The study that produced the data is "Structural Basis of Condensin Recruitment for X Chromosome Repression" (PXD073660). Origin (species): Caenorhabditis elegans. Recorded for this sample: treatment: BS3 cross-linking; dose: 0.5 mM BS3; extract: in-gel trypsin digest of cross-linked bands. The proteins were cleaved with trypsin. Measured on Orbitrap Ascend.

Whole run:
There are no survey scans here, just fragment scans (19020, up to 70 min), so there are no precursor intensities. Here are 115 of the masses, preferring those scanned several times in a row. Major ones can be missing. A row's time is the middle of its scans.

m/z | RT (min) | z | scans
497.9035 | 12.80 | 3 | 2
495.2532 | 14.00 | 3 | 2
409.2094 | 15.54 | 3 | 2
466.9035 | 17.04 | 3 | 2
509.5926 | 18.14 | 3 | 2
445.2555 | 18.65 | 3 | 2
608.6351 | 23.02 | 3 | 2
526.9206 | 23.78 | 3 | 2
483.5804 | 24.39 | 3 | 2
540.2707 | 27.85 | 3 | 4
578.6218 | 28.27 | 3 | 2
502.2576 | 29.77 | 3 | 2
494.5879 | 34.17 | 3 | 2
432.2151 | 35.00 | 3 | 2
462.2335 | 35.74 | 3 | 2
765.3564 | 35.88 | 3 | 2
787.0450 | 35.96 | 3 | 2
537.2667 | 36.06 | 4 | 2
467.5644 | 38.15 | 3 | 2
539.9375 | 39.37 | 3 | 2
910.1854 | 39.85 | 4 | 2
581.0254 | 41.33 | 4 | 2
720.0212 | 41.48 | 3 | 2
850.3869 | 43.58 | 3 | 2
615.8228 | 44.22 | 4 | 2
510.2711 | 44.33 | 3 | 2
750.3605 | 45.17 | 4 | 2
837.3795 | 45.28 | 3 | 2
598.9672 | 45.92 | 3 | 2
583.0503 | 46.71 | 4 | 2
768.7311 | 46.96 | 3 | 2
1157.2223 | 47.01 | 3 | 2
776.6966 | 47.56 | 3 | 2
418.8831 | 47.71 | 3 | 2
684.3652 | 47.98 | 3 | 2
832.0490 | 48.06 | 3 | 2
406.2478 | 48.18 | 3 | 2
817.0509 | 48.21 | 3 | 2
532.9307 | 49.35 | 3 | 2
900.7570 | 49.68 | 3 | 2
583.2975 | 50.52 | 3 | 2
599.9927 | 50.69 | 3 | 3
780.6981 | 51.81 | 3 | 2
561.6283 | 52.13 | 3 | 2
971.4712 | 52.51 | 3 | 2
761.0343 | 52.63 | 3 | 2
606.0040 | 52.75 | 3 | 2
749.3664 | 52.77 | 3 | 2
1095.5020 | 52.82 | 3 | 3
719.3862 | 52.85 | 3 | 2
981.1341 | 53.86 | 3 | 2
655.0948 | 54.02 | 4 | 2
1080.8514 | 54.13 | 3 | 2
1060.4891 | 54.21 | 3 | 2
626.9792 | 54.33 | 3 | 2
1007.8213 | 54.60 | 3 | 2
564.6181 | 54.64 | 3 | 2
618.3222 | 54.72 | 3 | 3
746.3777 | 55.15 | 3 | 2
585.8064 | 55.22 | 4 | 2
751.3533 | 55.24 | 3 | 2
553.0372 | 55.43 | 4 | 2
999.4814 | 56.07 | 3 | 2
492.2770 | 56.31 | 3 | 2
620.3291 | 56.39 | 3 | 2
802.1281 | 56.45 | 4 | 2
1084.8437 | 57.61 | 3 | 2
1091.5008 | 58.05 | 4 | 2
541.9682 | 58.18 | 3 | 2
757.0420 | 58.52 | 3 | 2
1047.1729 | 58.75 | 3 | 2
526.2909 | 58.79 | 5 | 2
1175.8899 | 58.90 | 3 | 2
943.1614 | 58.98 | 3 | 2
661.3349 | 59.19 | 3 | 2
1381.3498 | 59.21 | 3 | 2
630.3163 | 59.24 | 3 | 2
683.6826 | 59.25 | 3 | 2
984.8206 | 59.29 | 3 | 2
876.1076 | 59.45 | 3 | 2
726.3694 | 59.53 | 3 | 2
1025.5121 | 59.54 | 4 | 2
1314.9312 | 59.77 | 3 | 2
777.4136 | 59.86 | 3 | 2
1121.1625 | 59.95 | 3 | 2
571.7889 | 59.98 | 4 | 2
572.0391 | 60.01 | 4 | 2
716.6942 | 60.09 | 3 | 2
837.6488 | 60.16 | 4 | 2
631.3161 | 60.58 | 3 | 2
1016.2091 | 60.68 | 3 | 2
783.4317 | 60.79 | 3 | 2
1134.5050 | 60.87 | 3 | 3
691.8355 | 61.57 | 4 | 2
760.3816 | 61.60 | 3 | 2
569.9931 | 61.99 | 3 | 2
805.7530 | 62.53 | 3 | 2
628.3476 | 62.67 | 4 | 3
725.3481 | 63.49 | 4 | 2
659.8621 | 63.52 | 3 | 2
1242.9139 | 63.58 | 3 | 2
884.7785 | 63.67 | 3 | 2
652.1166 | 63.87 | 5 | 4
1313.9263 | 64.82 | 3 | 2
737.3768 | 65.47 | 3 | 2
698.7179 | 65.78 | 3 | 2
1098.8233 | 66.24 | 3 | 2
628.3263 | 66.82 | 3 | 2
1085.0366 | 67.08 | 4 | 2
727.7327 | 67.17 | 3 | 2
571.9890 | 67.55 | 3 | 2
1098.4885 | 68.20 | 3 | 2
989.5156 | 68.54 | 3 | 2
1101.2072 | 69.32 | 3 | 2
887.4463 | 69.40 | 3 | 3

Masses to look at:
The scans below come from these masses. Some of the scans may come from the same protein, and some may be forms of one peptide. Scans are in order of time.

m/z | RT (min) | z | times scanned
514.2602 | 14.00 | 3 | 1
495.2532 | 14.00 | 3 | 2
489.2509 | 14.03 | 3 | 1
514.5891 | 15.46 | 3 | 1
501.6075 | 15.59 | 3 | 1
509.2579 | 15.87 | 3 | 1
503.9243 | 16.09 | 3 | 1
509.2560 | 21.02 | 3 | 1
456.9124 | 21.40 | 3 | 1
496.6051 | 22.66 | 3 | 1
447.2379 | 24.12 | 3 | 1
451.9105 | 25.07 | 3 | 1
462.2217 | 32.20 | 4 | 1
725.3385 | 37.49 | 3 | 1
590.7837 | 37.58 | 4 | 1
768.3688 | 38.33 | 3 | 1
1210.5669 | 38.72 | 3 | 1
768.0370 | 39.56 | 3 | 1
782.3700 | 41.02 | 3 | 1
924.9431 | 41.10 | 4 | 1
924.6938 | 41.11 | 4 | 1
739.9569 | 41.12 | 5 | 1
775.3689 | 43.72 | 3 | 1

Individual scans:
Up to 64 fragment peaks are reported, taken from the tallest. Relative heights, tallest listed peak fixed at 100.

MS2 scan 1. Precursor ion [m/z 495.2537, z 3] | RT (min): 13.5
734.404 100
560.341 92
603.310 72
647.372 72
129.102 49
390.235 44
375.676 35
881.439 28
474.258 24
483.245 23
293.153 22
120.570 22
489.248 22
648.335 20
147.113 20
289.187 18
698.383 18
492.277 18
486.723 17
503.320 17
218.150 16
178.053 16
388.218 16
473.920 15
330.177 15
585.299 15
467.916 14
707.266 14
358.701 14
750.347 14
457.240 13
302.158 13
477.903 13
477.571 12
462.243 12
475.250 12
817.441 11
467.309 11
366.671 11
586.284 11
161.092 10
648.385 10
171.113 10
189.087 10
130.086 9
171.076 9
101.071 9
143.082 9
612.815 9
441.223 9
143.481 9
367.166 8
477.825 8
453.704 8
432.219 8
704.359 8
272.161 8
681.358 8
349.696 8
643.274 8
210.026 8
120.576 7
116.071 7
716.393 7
Top hit: KSTASQM[Oxidation]SSGITAAK (confidence 0.99)
Marked peaks: 101.071 is Q immonium, 129.102 is y1-H2O, 130.086 is y1-NH3, 143.082 is internal AA, 147.113 is y1, 161.092 is internal ST-CO, 171.076 is internal ST-H2O, 171.113 is internal GI, 189.087 is internal ST, 218.150 is y2, 272.161 is y3-NH3, 289.187 is y3, 293.153 is b6-H2O++, 302.158 is b6++, 358.701 is y8-H2O++, 366.671 is b7-H2O++, 367.166 is b7-NH3++, 375.676 is b7++, 388.218 is b4, 390.235 is y4, 432.219 is y9-H2O++, 441.223 is y9++, 453.704 is b9-H2O++, 457.240 is b5-H2O, 473.920 is p-CH4SO+++, 474.258 is p-CH4SO+++ isotope, 475.250 is b5, 489.248 is p-H2O+++, 503.320 is y5, 560.341 is y6, 585.299 is b6-H2O, 586.284 is b6-NH3, 603.310 is b6, 647.372 is y7, 716.393 is y8-H2O, 734.404 is y8, 750.347 is b7, 817.441 is y9-CH4SO, 881.439 is y9

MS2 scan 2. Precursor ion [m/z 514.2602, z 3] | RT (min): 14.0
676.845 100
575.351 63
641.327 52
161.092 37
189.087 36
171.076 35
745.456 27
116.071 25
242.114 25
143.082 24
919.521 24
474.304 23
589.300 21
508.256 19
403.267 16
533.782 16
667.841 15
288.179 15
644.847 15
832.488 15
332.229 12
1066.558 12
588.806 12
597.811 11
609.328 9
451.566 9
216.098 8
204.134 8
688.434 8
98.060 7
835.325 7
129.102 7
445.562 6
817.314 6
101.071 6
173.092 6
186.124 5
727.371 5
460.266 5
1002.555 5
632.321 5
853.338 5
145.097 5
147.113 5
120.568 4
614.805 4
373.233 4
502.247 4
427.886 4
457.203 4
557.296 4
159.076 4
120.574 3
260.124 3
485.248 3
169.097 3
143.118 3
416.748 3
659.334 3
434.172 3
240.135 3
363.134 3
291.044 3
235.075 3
Top hit: STASQM[Oxidation]SSGITAAK[Carbamidomethyl]K (confidence 0.65) / STASQM[Oxidation]SSGITAAKK[Carbamidomethyl] (confidence 0.10)
Localization is not certain.
Marked peaks (best match): 101.071 is Q immonium, 129.102 is y1-H2O, 143.082 is internal AA, 145.097 is internal TA-CO, 147.113 is y1, 159.076 is internal AS, 161.092 is a2, 171.076 is b2-H2O, 173.092 is internal TA, 189.087 is b2, 216.098 is internal SQ, 235.075 is internal M[Oxidation]S, 242.114 is b3-H2O, 260.124 is b3, 288.179 is y5++, 332.229 is y2, 363.134 is internal SQM[Oxidation], 373.233 is y7++, 403.267 is y3, 416.748 is y8++, 427.886 is y12+++, 434.172 is internal ASQM[Oxidation], 451.566 is y13+++, 457.203 is b5-H2O, 460.266 is y9++, 474.304 is y4, 485.248 is y14+++, 508.256 is p-H2O+++, 533.782 is y10++, 575.351 is y5, 588.806 is y11-H2O++, 589.300 is y11-NH3++, 597.811 is y11++, 609.328 is y12-CH4SO++, 632.321 is y12-H2O++, 641.327 is y12++, 644.847 is y13-CH4SO++, 667.841 is y13-H2O++, 676.845 is y13++, 688.434 is y6, 727.371 is y14++, 745.456 is y7, 832.488 is y8, 835.325 is b9-H2O, 853.338 is b9, 919.521 is y9, 1002.555 is y10-CH4SO, 1066.558 is y10

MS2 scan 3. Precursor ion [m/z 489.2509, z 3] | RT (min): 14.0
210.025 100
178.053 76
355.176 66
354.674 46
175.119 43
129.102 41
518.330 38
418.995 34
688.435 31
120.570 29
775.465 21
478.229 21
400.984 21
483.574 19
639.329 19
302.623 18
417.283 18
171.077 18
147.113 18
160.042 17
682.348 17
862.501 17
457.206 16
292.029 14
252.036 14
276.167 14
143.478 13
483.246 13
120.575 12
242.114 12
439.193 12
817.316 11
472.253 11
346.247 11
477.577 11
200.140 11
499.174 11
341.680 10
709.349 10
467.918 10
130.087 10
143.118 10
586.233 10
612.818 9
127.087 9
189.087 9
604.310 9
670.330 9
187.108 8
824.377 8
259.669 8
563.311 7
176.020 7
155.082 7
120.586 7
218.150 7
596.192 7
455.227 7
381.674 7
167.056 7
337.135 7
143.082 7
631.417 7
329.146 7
Top hit: STAS[Dehydrated]QM[Oxidation]SSGITAAKK (confidence 0.65) / ST[Dehydrated]ASQM[Oxidation]SSGITAAKK (confidence 0.10) / S[Dehydrated]TASQM[Oxidation]SSGITAAKK (confidence 0.05)
Localization is not certain.
Marked peaks (best match): 129.102 is y1-H2O, 130.087 is y1-NH3, 147.113 is y1, 171.077 is b2-H2O, 189.087 is b2, 242.114 is b3-H2O, 259.669 is y5++, 329.146 is b4, 346.247 is y3, 417.283 is y4, 439.193 is b5-H2O, 457.206 is b5, 467.918 is p-CH4SO+++, 483.246 is p-H2O+++, 483.574 is p-NH3+++, 518.330 is y5, 586.233 is b6-H2O, 631.417 is y6, 639.329 is y13++, 688.435 is y7, 775.465 is y8, 817.316 is b9-H2O, 862.501 is y9

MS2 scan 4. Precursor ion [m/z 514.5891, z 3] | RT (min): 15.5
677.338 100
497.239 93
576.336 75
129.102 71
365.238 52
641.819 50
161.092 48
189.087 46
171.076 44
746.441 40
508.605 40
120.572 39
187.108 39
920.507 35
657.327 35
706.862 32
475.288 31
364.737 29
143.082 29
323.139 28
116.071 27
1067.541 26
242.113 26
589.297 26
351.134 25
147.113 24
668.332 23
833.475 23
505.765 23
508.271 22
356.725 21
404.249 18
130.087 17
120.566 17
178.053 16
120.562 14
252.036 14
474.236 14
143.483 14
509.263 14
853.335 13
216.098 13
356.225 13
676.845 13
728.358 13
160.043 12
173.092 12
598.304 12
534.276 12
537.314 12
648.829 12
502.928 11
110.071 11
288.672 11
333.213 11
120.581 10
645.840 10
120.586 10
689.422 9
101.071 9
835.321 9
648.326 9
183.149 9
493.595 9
Top hit: STASQM[Oxidation]SSGITAAK[Carboxymethyl]K (confidence 0.75)
Marked peaks: 101.071 is Q immonium, 129.102 is y1-H2O, 130.087 is y1-NH3, 143.082 is internal AA, 147.113 is y1, 161.092 is a2, 171.076 is b2-H2O, 173.092 is internal TA, 189.087 is b2, 216.098 is internal SQ, 242.113 is b3-H2O, 288.672 is y5++, 333.213 is y2, 404.249 is y3, 475.288 is y4, 534.276 is y10++, 576.336 is y5, 589.297 is y11-H2O++, 598.304 is y11++, 641.819 is y12++, 668.332 is y13-H2O++, 677.338 is y13++, 689.422 is y6, 746.441 is y7, 833.475 is y8, 835.321 is b9-H2O, 853.335 is b9, 920.507 is y9, 1067.541 is y10

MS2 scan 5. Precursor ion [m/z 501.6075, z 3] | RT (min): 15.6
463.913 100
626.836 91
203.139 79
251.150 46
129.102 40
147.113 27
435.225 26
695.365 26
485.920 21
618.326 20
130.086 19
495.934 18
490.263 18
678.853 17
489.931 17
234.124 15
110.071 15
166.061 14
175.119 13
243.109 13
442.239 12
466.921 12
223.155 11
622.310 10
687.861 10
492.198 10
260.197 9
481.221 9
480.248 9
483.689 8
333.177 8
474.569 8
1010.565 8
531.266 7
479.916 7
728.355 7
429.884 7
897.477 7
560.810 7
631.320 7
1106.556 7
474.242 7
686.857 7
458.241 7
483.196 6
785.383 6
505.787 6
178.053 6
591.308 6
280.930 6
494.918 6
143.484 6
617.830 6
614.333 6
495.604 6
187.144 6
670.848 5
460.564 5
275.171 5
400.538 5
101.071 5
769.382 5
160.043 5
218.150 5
Top hit: LHNQIKH[Carbamidomethyl]LEGEK (confidence 0.50) / LHNQIKHLE[Carbamidomethyl]GEK (confidence 0.20)
Localization is not certain.
Marked peaks (best match): 101.071 is Q immonium, 110.071 is H immonium, 129.102 is y1-H2O, 130.086 is y1-NH3, 147.113 is y1, 223.155 is a2, 251.150 is b2, 333.177 is y3, 463.913 is y11+++, 495.604 is p-H2O+++, 495.934 is p-NH3+++, 505.787 is y8++, 560.810 is y9-H2O++, 614.333 is b10++, 617.830 is y10-H2O++, 618.326 is y10-NH3++, 626.836 is y10++, 678.853 is b11++, 686.857 is y11-NH3++, 695.365 is y11++, 769.382 is y6, 897.477 is y7, 1010.565 is y8

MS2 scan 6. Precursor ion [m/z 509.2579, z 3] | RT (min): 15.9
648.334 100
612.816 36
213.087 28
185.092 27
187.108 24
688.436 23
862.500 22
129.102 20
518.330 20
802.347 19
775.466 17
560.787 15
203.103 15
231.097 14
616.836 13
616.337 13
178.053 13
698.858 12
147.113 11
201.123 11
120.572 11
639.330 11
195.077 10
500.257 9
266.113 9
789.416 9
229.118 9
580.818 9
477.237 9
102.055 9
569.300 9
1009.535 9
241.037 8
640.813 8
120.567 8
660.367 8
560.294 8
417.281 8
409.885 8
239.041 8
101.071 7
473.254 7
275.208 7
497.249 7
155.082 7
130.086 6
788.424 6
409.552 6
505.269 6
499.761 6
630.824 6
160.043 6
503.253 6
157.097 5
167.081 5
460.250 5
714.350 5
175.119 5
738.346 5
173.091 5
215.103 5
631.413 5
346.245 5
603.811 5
Top hit: [Acetyl]-STASQM[Oxidation]SSGITAAKK (confidence 0.85)
Marked peaks: 101.071 is Q immonium, 102.055 is a1, 129.102 is y1-H2O, 130.086 is y1-NH3, 147.113 is y1, 155.082 is internal TA-H2O, 173.091 is internal TA, 203.103 is a2, 213.087 is b2-H2O, 231.097 is b2, 275.208 is y2, 346.245 is y3, 417.281 is y4, 503.253 is p-H2O+++, 505.269 is y10++, 518.330 is y5, 560.294 is y11-H2O++, 560.787 is y11-NH3++, 569.300 is y11++, 580.818 is y12-CH4SO++, 603.811 is y12-H2O++, 612.816 is y12++, 616.337 is y13-CH4SO++, 616.836 is y13-CH4SO++ isotope, 631.413 is y6, 639.330 is y13-H2O++, 648.334 is y13++, 688.436 is y7, 698.858 is y14++, 775.466 is y8, 862.500 is y9, 1009.535 is y10

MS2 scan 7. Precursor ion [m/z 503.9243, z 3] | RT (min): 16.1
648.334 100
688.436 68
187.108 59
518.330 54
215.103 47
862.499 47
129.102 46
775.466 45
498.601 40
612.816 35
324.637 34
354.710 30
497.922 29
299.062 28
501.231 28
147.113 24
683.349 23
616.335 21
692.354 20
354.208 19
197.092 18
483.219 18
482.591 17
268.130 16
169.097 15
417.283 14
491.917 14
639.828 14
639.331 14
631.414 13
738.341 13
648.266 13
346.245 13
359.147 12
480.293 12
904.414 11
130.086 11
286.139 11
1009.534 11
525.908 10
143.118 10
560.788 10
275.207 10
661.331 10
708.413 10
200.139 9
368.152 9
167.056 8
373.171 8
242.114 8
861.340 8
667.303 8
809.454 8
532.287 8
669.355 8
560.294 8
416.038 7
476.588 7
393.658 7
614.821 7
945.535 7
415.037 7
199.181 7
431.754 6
Against scan 6, this peptide measures about 16.00 Da lighter. Shared peaks include that scan's y5, y6, y7, y8, y9, y10, y12++ and y13++. Shifted by that mass: that scan's b2 to 215.103.
Top hit: [Delta:H(2)C(2)]-STASQM[Oxidation]SSGITAAKK (confidence 0.85)
Marked peaks: 129.102 is y1-H2O, 130.086 is y1-NH3, 147.113 is y1, 187.108 is a2, 197.092 is b2-H2O, 200.139 is internal AK, 215.103 is b2, 268.130 is b3-H2O, 275.207 is y2, 286.139 is b3, 346.245 is y3, 373.171 is b4, 417.283 is y4, 431.754 is y9++, 482.591 is p-CH4SO+++, 483.219 is b5-H2O, 497.922 is p-H2O+++, 501.231 is b5, 518.330 is y5, 560.294 is y11-H2O++, 560.788 is y11-NH3++, 612.816 is y12++, 616.335 is y13-CH4SO++, 631.414 is y6, 639.331 is y13-H2O++, 639.828 is y13-NH3++, 648.266 is b6, 648.334 is y13++, 688.436 is y7, 775.466 is y8, 861.340 is b9-H2O, 862.499 is y9, 945.535 is y10-CH4SO, 1009.534 is y10

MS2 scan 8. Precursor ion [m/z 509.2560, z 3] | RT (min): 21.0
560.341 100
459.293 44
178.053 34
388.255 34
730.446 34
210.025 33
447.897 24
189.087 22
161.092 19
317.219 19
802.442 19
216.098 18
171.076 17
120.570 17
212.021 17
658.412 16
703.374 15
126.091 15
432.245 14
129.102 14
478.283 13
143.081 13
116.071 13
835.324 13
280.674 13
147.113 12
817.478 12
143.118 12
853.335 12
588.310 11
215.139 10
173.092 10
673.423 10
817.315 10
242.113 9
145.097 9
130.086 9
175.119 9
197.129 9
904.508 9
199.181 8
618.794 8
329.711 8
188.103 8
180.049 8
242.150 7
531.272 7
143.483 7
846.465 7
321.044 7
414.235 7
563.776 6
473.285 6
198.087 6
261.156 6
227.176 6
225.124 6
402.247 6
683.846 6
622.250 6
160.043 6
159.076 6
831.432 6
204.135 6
Top hit: STASQM[Oxidation]SSGITAAK[Acetyl]K (confidence 0.90)
Marked peaks: 126.091 is K(ac)-NH3 immonium, 129.102 is y1-H2O, 130.086 is y1-NH3, 143.081 is internal AA, 143.118 is K(ac) immonium, 145.097 is internal TA-CO, 147.113 is y1, 159.076 is internal AS, 161.092 is a2, 171.076 is b2-H2O, 173.092 is internal TA, 188.103 is internal SQ-CO, 189.087 is b2, 197.129 is internal IT-H2O, 198.087 is internal SQ-H2O, 215.139 is internal IT, 216.098 is internal SQ, 242.113 is b3-H2O, 242.150 is internal AK[Acetyl], 280.674 is y5++, 317.219 is y2, 388.255 is y3, 414.235 is internal TAAK[Acetyl], 459.293 is y4, 560.341 is y5, 622.250 is b6, 673.423 is y6, 730.446 is y7, 817.478 is y8, 835.324 is b9-H2O, 853.335 is b9, 904.508 is y9

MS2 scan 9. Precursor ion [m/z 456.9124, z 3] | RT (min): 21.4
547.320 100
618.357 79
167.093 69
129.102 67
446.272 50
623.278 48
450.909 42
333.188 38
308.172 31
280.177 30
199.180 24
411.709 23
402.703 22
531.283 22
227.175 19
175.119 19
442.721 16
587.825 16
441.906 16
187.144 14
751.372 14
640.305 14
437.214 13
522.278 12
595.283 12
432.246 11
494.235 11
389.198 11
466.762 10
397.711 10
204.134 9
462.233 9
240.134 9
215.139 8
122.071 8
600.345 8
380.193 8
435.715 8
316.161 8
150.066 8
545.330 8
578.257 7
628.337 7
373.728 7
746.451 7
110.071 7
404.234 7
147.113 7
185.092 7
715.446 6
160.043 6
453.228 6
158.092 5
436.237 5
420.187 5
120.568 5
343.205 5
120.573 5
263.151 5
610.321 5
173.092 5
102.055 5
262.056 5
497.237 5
Top hit: H[Carbamidomethyl]LEGEKATLSAR (confidence 0.55) / [Carbamidomethyl]-HLEGEKATLSAR (confidence 0.35)
Localization is not certain.
Marked peaks (best match): 102.055 is E immonium, 110.071 is H immonium, 158.092 is y1-NH3, 167.093 is a1, 173.092 is internal AT, 175.119 is y1, 187.144 is internal TL-CO, 215.139 is internal TL, 280.177 is a2, 308.172 is b2, 316.161 is y3-NH3, 333.188 is y3, 373.728 is y7++, 402.703 is b7-H2O++, 411.709 is b7++, 437.214 is b3, 446.272 is y4, 450.909 is p-H2O+++, 453.228 is b8-H2O++, 462.233 is b8++, 466.762 is y9++, 494.235 is b4, 522.278 is y10-H2O++, 531.283 is y10++, 547.320 is y5, 587.825 is y11++, 595.283 is a5, 600.345 is y6-H2O, 618.357 is y6, 623.278 is b5, 746.451 is y7, 751.372 is b6

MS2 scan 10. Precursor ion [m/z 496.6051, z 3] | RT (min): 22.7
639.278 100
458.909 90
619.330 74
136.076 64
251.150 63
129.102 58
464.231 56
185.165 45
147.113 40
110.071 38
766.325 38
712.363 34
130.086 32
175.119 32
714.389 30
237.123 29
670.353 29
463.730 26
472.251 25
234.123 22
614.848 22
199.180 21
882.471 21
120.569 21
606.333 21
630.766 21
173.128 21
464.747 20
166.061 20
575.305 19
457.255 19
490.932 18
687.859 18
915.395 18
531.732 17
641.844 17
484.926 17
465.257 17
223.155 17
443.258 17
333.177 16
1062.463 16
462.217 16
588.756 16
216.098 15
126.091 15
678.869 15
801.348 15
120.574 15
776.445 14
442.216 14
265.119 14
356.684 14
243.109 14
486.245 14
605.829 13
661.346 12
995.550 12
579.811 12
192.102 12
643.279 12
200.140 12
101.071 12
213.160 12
Top hit: LHNQIK[Acetyl]HLEGEK (confidence 0.90)
Marked peaks: 101.071 is Q immonium, 110.071 is H immonium, 126.091 is K(ac)-NH3 immonium, 129.102 is y1-H2O, 130.086 is y1-NH3, 147.113 is y1, 223.155 is a2, 251.150 is b2, 333.177 is y3, 356.684 is y6++, 457.255 is b7++, 458.909 is y11+++, 462.217 is y4, 490.932 is p-NH3+++, 575.305 is y5, 606.333 is b5, 619.330 is y10++, 687.859 is y11++, 712.363 is y6, 776.445 is b6, 882.471 is y7, 995.550 is y8

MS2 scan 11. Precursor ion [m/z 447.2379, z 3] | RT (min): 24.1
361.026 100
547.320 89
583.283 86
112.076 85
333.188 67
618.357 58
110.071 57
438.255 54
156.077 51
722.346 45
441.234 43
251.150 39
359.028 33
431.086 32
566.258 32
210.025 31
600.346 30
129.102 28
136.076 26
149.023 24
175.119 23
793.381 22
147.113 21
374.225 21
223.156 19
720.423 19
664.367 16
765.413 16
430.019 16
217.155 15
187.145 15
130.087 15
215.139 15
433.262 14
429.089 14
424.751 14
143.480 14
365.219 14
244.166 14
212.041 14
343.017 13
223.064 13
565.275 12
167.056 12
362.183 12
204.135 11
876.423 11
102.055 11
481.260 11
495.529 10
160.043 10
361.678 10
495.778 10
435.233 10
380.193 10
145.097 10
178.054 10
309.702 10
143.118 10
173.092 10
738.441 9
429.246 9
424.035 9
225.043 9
Top hit: HLEGEK[Formyl]ATLSAR (confidence 0.90)
Marked peaks: 102.055 is E immonium, 110.071 is H immonium, 175.119 is y1, 223.156 is a2, 251.150 is b2, 333.188 is y3, 361.678 is b6++, 362.183 is b3-H2O, 380.193 is b3, 429.246 is y4-NH3, 441.234 is p-H2O+++, 547.320 is y5, 566.258 is b5, 600.346 is y6-H2O, 618.357 is y6, 722.346 is b6, 793.381 is b7, 876.423 is b8-H2O

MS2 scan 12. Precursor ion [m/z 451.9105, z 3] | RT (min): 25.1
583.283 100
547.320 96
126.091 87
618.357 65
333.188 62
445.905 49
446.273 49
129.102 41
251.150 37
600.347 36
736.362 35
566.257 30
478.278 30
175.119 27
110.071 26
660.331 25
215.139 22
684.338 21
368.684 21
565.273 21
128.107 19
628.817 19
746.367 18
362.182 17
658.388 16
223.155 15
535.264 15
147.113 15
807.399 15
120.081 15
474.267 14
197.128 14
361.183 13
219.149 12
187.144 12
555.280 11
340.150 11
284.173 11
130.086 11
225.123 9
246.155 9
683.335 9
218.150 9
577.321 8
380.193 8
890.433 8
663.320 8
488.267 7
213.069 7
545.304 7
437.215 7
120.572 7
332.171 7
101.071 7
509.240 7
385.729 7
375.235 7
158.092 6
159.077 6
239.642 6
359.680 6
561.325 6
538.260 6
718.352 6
Relative to scan 11, the neutral mass is about 14.02 Da heavier. The peaks in common include that scan's b2, b3, b5, y1, y3, y5 and y6. Moved by the same mass, divided by the ion's charge: that scan's b6 to 736.362, b6++ to 368.684, b7 to 807.399.
Top hit: HLEGEK[Acetyl]ATLSAR (confidence 0.90)
Marked peaks: 110.071 is H immonium, 126.091 is K(ac)-NH3 immonium, 158.092 is y1-NH3, 159.077 is internal SA, 175.119 is y1, 187.144 is internal TL-CO, 197.128 is internal TL-H2O, 215.139 is internal TL, 223.155 is a2, 246.155 is y2, 251.150 is b2, 333.188 is y3, 359.680 is b6-H2O++, 362.182 is b3-H2O, 368.684 is b6++, 380.193 is b3, 385.729 is y7-H2O++, 437.215 is b4, 445.905 is p-H2O+++, 446.273 is y4, 538.260 is a5, 547.320 is y5, 566.257 is b5, 600.347 is y6-H2O, 618.357 is y6, 718.352 is b6-H2O, 736.362 is b6, 807.399 is b7, 890.433 is b8-H2O

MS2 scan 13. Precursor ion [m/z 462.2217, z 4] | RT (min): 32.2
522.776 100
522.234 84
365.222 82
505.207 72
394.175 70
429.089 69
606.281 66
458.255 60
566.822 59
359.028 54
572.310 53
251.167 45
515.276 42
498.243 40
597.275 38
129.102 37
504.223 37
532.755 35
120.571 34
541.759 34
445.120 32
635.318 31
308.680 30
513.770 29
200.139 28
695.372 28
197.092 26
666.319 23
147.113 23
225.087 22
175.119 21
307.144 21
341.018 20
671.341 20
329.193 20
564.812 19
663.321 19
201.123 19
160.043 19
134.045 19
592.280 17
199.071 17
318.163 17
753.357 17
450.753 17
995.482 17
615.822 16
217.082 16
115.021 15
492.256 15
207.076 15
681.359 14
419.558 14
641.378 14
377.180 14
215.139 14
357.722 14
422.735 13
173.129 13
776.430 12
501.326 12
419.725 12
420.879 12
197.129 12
Top hit: DKGEHVSIESEIQSC[Carbamidomethyl]K (confidence 0.99)
Marked peaks: 129.102 is y1-H2O, 147.113 is y1, 307.144 is y2, 318.163 is y5++, 377.180 is b7++, 394.175 is y3, 498.243 is b9++, 504.223 is y4-H2O, 505.207 is y4-NH3, 522.234 is y4, 532.755 is b10-H2O++, 541.759 is b10++, 597.275 is b11-H2O++, 606.281 is b11++, 635.318 is y5, 666.319 is b6, 753.357 is b7, 995.482 is b9

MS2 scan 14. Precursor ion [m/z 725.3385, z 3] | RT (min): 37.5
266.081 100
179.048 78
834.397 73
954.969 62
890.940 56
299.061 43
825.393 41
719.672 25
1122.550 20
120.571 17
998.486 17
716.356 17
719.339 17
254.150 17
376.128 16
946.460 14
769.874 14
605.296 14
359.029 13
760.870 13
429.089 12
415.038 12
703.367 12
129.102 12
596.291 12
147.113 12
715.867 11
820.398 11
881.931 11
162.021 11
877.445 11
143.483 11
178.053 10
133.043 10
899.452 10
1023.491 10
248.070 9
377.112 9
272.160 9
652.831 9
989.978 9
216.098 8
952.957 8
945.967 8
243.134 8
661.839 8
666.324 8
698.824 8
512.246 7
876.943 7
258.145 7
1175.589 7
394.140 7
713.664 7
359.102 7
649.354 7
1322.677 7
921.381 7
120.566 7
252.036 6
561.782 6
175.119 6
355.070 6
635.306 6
Top hit: GTIANDKGEHVSIESEIQSC[Carbamidomethyl] (confidence 0.99)
Marked peaks: 133.043 is C(cam) immonium, 179.048 is y1, 216.098 is internal QS, 243.134 is internal IE, 248.070 is y2-H2O, 254.150 is b3-H2O, 266.081 is y2, 272.160 is b3, 376.128 is y3-H2O, 377.112 is y3-NH3, 394.140 is y3, 512.246 is b10++, 561.782 is b11++, 596.291 is b12-H2O++, 605.296 is b12++, 652.831 is b13-H2O++, 661.839 is b13++, 719.339 is p-H2O+++, 719.672 is p-H2O+++ isotope, 760.870 is b15-H2O++, 769.874 is b15++, 825.393 is b16-H2O++, 834.397 is b16++, 881.931 is b17-H2O++, 890.940 is b17++, 945.967 is b18-H2O++, 946.460 is b18-NH3++, 954.969 is b18++, 989.978 is b19-NH3++, 998.486 is b19++, 1023.491 is b10, 1122.550 is b11, 1322.677 is b13

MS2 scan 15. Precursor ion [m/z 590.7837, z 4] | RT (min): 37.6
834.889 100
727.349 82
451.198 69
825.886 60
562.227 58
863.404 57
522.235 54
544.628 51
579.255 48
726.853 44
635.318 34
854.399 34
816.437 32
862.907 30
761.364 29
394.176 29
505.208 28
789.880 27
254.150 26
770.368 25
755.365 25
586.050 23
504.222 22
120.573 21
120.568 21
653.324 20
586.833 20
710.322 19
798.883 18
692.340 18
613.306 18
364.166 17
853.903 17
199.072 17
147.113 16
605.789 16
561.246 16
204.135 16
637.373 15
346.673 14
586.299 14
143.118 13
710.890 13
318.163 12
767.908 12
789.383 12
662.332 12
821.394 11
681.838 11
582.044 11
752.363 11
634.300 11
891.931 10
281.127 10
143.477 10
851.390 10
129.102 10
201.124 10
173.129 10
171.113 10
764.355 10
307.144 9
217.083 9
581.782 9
Top hit: no reliable match

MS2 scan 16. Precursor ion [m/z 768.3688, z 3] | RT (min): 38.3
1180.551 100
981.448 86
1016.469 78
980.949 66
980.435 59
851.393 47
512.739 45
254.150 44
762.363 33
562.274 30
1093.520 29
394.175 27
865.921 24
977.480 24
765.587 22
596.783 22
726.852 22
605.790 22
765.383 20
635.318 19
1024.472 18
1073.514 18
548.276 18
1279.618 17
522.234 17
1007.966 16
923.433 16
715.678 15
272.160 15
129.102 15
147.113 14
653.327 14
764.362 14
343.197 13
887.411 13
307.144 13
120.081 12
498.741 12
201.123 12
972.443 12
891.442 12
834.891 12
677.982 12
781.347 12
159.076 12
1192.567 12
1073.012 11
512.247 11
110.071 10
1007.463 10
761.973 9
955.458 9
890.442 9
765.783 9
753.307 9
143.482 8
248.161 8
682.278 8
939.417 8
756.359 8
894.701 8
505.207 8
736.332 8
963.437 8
Against scan 13, the neutral mass is about 457.23 Da heavier. Recurring here: that scan's y1, y2, y3, y4 and y5. Shifted by that mass, divided by the ion's charge: scan 13's b7++ to 605.790 (b12++ here), b9++ to 726.852 (b14++ here), b11++ to 834.891 (b16++ here).
Top hit: GTIAN[Deamidated]DKGEHVSIESEIQSC[Carbamidomethyl]K (confidence 0.99)
Marked peaks: 110.071 is H immonium, 129.102 is y1-H2O, 147.113 is y1, 159.076 is b2, 201.123 is internal SI, 254.150 is b3-H2O, 272.160 is b3, 307.144 is y2, 343.197 is b4, 394.175 is y3, 505.207 is y4-NH3, 512.739 is b10++, 522.234 is y4, 562.274 is b11++, 596.783 is b12-H2O++, 605.790 is b12++, 635.318 is y5, 653.327 is b13-H2O++, 677.982 is y18+++, 715.678 is y19+++, 726.852 is b14++, 762.363 is p-H2O+++, 764.362 is y6, 834.891 is b16++, 851.393 is y7, 865.921 is y15++, 887.411 is b9, 923.433 is y16++, 955.458 is b18++, 972.443 is y17-NH3++, 980.435 is y8, 980.949 is y17++, 981.448 is y17++ isotope, 1016.469 is y18++, 1024.472 is b10, 1073.012 is y19++, 1073.514 is y19++ isotope, 1093.520 is y9, 1180.551 is y10, 1192.567 is b12-H2O, 1279.618 is y11

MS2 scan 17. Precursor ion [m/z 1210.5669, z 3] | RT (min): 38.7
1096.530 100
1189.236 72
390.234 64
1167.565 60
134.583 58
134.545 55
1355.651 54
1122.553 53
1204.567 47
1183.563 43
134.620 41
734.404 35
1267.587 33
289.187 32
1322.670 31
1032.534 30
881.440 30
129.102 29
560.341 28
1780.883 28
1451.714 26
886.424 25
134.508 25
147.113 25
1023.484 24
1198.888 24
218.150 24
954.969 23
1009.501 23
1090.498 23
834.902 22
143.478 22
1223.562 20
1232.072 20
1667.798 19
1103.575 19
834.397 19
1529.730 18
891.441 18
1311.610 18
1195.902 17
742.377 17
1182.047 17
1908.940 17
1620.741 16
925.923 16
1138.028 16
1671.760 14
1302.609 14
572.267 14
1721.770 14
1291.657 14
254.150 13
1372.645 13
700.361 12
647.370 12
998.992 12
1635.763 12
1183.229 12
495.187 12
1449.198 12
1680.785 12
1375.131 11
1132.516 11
Relative to scan 1, the neutral mass is about 2145.94 Da heavier. Recurring here: scan 1's y1, y2, y3, y4, y6, y7, y8 and y9. Moved by the same mass, divided by the ion's charge: that scan's b6++ to 1375.131 (b26++ here).
Top hit: GTIANDKGEHVSIESEIQSC[Trioxidation]KSTASQM[Oxidation]SSGITAAK (confidence 0.85)
Marked peaks: 129.102 is y1-H2O, 147.113 is y1, 218.150 is y2, 254.150 is b3-H2O, 289.187 is y3, 390.234 is y4, 495.187 is internal QSC[Trioxidation]K, 560.341 is y6, 572.267 is b6, 647.370 is y7, 700.361 is b7, 734.404 is y8, 742.377 is y15++, 834.397 is b16++, 834.902 is b16++ isotope, 881.440 is y9, 886.424 is b9, 954.969 is b18++, 1009.501 is y10, 1023.484 is b10, 1032.534 is y11-CH4SO, 1096.530 is y11, 1103.575 is y12-CH4SO, 1122.553 is b11, 1138.028 is b21++, 1167.565 is y12, 1189.236 is p-CH4SO+++, 1204.567 is p-H2O+++, 1223.562 is b23-NH3++, 1232.072 is b23++, 1267.587 is b24++, 1291.657 is y14-CH4SO, 1322.670 is b13, 1355.651 is y14, 1372.645 is y26++, 1375.131 is b26++, 1451.714 is b14, 1529.730 is y29++, 1620.741 is b31++, 1667.798 is b16, 1721.770 is y17, 1780.883 is b17, 1908.940 is b18

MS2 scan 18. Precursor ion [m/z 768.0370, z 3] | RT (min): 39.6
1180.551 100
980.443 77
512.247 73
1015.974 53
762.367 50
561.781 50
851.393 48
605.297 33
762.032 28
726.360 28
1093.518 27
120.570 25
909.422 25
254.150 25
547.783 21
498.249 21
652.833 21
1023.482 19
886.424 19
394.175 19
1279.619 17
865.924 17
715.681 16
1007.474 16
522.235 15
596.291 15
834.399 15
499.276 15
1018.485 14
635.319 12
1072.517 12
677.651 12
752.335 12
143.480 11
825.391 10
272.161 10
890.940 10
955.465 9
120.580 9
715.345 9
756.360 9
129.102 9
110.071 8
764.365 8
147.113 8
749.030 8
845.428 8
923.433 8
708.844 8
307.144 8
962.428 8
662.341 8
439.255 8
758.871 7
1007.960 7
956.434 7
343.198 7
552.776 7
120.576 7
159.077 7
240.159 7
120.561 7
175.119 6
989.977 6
Against scan 16, the neutral mass is about 1.00 Da lighter. Shared peaks include that scan's y6, y7, y8, y9, y10, y11, y15++ and y16++. Shifted by that mass, divided by the ion's charge: scan 16's b9 to 886.424, b10 to 1023.482, b10++ to 512.247, b11++ to 561.781, b12++ to 605.297.
Top hit: GTIANDKGEHVSIESEIQSC[Carbamidomethyl]K (confidence 0.99)
Marked peaks: 110.071 is H immonium, 129.102 is y1-H2O, 147.113 is y1, 159.077 is b2, 254.150 is b3-H2O, 272.161 is b3, 307.144 is y2, 343.198 is b4, 394.175 is y3, 512.247 is b10++, 522.235 is y4, 552.776 is b11-H2O++, 561.781 is b11++, 596.291 is b12-H2O++, 605.297 is b12++, 635.319 is y5, 652.833 is b13-H2O++, 677.651 is y18+++, 708.844 is y12++, 715.345 is y19+++, 715.681 is y19+++ isotope, 726.360 is b14++, 749.030 is y20+++, 762.032 is p-H2O+++, 762.367 is p-NH3+++, 764.365 is y6, 825.391 is b16-H2O++, 834.399 is b16++, 851.393 is y7, 865.924 is y15++, 886.424 is b9, 890.940 is b17++, 923.433 is y16++, 962.428 is y8-H2O, 980.443 is y8, 989.977 is b19-NH3++, 1015.974 is y18++, 1023.482 is b10, 1072.517 is y19++, 1093.518 is y9, 1180.551 is y10, 1279.619 is y11

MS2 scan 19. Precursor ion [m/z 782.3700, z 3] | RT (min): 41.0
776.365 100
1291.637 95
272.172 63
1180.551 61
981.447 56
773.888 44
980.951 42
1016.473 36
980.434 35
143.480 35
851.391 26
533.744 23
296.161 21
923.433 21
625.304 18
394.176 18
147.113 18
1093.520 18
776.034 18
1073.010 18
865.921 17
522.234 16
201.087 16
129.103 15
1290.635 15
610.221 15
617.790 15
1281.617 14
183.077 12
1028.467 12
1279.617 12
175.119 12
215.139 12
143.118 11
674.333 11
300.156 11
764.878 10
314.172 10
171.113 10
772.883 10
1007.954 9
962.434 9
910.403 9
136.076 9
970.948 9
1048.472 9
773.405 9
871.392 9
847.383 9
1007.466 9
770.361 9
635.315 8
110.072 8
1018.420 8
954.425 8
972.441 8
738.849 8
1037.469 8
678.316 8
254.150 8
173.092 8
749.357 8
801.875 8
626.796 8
Top hit: no confident match

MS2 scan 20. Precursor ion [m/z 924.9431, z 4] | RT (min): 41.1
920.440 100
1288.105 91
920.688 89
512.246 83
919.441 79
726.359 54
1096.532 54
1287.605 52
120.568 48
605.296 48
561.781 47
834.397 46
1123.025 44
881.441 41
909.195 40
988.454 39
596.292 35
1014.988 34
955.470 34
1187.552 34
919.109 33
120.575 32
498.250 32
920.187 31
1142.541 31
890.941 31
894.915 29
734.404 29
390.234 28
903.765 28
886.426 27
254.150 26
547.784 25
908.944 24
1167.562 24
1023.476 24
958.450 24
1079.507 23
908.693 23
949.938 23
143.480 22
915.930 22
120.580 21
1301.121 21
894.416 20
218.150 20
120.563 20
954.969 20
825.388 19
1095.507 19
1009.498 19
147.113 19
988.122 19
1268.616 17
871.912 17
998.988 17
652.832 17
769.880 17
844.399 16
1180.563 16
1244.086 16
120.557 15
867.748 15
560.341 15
Against scan 17, the neutral mass is about 67.06 Da heavier. Recurring here: scan 17's y2, y4, y6, y8, y9, y10, y11 and y12. Moved by the same mass, divided by the ion's charge: that scan's b24++ to 1301.121.
Top hit: GTIANDKGEHVSIESEIQSC[Carbamidomethyl]K[Carboxymethyl]STASQM[Oxidation]SSGITAAK (confidence 0.70)
Marked peaks: 147.113 is y1, 218.150 is y2, 254.150 is b3-H2O, 390.234 is y4, 512.246 is b10++, 560.341 is y6, 561.781 is b11++, 596.292 is b12-H2O++, 605.296 is b12++, 652.832 is b13-H2O++, 726.359 is b14++, 734.404 is y8, 769.880 is b15++, 825.388 is b16-H2O++, 834.397 is b16++, 867.748 is b24+++, 881.441 is y9, 886.426 is b9, 890.941 is b17++, 894.915 is y17++, 908.944 is p-CH4SO++++, 909.195 is p-CH4SO++++ isotope, 920.440 is p-H2O++++, 920.688 is p-NH3++++, 949.938 is y18-H2O++, 954.969 is b18++, 955.470 is b18++ isotope, 988.454 is b27+++, 1009.498 is y10, 1023.476 is b10, 1079.507 is y11-NH3, 1096.532 is y11, 1142.541 is y32+++, 1167.562 is y12, 1268.616 is y13, 1288.105 is y24++, 1301.121 is b24++

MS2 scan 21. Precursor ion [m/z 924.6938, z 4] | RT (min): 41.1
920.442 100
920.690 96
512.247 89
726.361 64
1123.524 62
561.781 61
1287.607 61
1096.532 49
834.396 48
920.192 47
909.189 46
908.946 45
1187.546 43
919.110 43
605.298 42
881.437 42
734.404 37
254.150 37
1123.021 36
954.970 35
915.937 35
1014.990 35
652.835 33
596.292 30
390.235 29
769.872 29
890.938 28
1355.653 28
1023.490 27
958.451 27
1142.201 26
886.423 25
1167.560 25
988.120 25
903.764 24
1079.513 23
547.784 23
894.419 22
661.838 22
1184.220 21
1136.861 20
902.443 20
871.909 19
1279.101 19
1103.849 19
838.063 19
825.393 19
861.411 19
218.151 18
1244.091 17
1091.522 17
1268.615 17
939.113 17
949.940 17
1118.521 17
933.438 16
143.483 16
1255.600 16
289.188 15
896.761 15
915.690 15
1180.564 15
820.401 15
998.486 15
Compared with scan 17, the neutral mass is about 66.07 Da heavier. The peaks in common include that scan's y2, y3, y4, y8, y9, y11, y12 and y14.
Top hit: GTIANDKGEHVSIESEIQSC[Carbamidomethyl]K[Carbamidomethyl]STASQM[Oxidation]SSGITAAK (confidence 0.90)
Marked peaks: 218.151 is y2, 254.150 is b3-H2O, 289.188 is y3, 390.235 is y4, 512.247 is b10++, 561.781 is b11++, 596.292 is b12-H2O++, 605.298 is b12++, 652.835 is b13-H2O++, 661.838 is b13++, 726.361 is b14++, 734.404 is y8, 769.872 is b15++, 825.393 is b16-H2O++, 834.396 is b16++, 881.437 is y9, 886.423 is b9, 890.938 is b17++, 894.419 is y17++, 920.192 is p-H2O++++, 920.442 is p-NH3++++, 920.690 is p-NH3++++ isotope, 939.113 is b26+++, 949.940 is y18-NH3++, 954.970 is b18++, 958.451 is y18++, 988.120 is b27+++, 998.486 is b19++, 1014.990 is y19++, 1023.490 is b10, 1079.513 is y20++, 1096.532 is y11, 1118.521 is y31+++, 1123.021 is y21++, 1123.524 is y21++ isotope, 1142.201 is y32+++, 1167.560 is y12, 1187.546 is y22++, 1244.091 is y23++, 1255.600 is y24-CH4SO++, 1268.615 is y13, 1279.101 is y24-NH3++, 1287.607 is y24++, 1355.653 is y14

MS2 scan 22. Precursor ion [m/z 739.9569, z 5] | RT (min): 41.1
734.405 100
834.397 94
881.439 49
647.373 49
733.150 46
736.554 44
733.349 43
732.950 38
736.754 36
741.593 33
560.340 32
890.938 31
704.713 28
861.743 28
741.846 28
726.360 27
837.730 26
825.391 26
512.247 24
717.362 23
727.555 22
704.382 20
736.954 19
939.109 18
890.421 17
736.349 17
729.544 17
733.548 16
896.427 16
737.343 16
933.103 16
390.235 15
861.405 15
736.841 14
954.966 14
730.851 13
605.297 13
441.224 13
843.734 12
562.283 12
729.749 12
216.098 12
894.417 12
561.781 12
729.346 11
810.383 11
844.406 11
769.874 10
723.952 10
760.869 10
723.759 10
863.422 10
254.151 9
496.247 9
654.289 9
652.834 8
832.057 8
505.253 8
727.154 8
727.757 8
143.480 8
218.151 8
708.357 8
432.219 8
Top hit: GTIANDKGEHVSIESEIQSC[Carbamidomethyl]K[Carbamidomethyl]STASQM[Oxidation]SSGITAAK (confidence 0.35)
Marked peaks: 216.098 is internal QS, 218.151 is y2, 254.151 is b3-H2O, 390.235 is y4, 432.219 is y9-H2O++, 441.224 is y9++, 496.247 is y10-H2O++, 505.253 is y10++, 512.247 is b10++, 560.340 is y6, 561.781 is b11++, 562.283 is b11++ isotope, 605.297 is b12++, 647.373 is y7, 652.834 is b13-H2O++, 726.360 is b14++, 727.154 is p-CH4SO^5, 734.405 is y8, 736.349 is p-H2O^5, 736.554 is p-NH3^5, 736.754 is p-NH3^5 isotope, 736.954 is p-NH3^5 2nd isotope, 760.869 is b15-H2O++, 769.874 is b15++, 825.391 is b16-H2O++, 834.397 is b16++, 843.734 is b23+++, 863.422 is y9-H2O, 881.439 is y9, 890.938 is b17++, 894.417 is y17++, 896.427 is b25+++, 939.109 is b26+++, 954.966 is b18++

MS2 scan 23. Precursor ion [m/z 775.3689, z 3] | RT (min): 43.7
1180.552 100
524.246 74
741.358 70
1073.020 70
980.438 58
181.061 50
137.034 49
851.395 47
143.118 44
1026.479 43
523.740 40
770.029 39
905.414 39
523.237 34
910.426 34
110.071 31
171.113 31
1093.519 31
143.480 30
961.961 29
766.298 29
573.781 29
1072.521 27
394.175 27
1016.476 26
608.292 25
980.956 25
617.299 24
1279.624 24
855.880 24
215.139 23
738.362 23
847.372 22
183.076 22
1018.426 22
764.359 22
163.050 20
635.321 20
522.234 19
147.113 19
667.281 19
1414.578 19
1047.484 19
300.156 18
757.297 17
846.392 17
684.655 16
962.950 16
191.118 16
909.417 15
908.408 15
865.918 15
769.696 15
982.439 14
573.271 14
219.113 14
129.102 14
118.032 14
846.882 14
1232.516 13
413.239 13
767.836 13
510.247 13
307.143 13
Top hit: unidentified

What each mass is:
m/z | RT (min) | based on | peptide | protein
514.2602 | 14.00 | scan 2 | STASQM[Oxidation]SSGITAAK[Carbamidomethyl]K (uncertain) | mix-1, if the peptide is right
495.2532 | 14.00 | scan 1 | KSTASQM[Oxidation]SSGITAAK | mix-1
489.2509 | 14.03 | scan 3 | STAS[Dehydrated]QM[Oxidation]SSGITAAKK (uncertain) | mix-1, if the peptide is right
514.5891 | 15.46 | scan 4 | STASQM[Oxidation]SSGITAAK[Carboxymethyl]K (uncertain) | mix-1, if the peptide is right
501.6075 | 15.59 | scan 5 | LHNQIKH[Carbamidomethyl]LEGEK (uncertain) | mix-1, if the peptide is right
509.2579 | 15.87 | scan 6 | [Acetyl]-STASQM[Oxidation]SSGITAAKK | mix-1
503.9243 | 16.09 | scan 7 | [Delta:H(2)C(2)]-STASQM[Oxidation]SSGITAAKK | mix-1
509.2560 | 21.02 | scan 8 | STASQM[Oxidation]SSGITAAK[Acetyl]K | mix-1
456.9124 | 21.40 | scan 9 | H[Carbamidomethyl]LEGEKATLSAR (site uncertain) | mix-1
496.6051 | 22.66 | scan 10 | LHNQIK[Acetyl]HLEGEK | mix-1
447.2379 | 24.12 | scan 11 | HLEGEK[Formyl]ATLSAR | mix-1
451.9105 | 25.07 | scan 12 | HLEGEK[Acetyl]ATLSAR | mix-1
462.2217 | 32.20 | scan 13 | DKGEHVSIESEIQSC[Carbamidomethyl]K | mix-1
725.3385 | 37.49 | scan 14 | GTIANDKGEHVSIESEIQSC[Carbamidomethyl] | mix-1
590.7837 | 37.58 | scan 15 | unlabelled | -
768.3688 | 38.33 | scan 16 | GTIAN[Deamidated]DKGEHVSIESEIQSC[Carbamidomethyl]K | mix-1
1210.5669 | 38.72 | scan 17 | GTIANDKGEHVSIESEIQSC[Trioxidation]KSTASQM[Oxidation]SSGITAAK | mix-1
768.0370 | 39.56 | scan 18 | GTIANDKGEHVSIESEIQSC[Carbamidomethyl]K | mix-1
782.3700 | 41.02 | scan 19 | unlabelled | -
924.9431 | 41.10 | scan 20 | GTIANDKGEHVSIESEIQSC[Carbamidomethyl]K[Carboxymethyl]STASQM[Oxidation]SSGITAAK (uncertain) | mix-1, if the peptide is right
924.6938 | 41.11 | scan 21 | GTIANDKGEHVSIESEIQSC[Carbamidomethyl]K[Carbamidomethyl]STASQM[Oxidation]SSGITAAK | mix-1
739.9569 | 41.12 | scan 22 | GTIANDKGEHVSIESEIQSC[Carbamidomethyl]K[Carbamidomethyl]STASQM[Oxidation]SSGITAAK (only a guess) | mix-1, if the peptide is right
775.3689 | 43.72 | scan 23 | unlabelled | -

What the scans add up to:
- Scans 1, 6, 7, 8, 9, 10, 11, 12, 13, 14, 16, 17, 18 and 21: 8 peptides of Mitotic chromosome and X-chromosome-associated protein mix-1 (mix-1, Q09591). These scans cover residues 385-420 and 425-442 of its 1244 residues. Scans 2, 3, 4, 5, 20 and 22 may belong here too.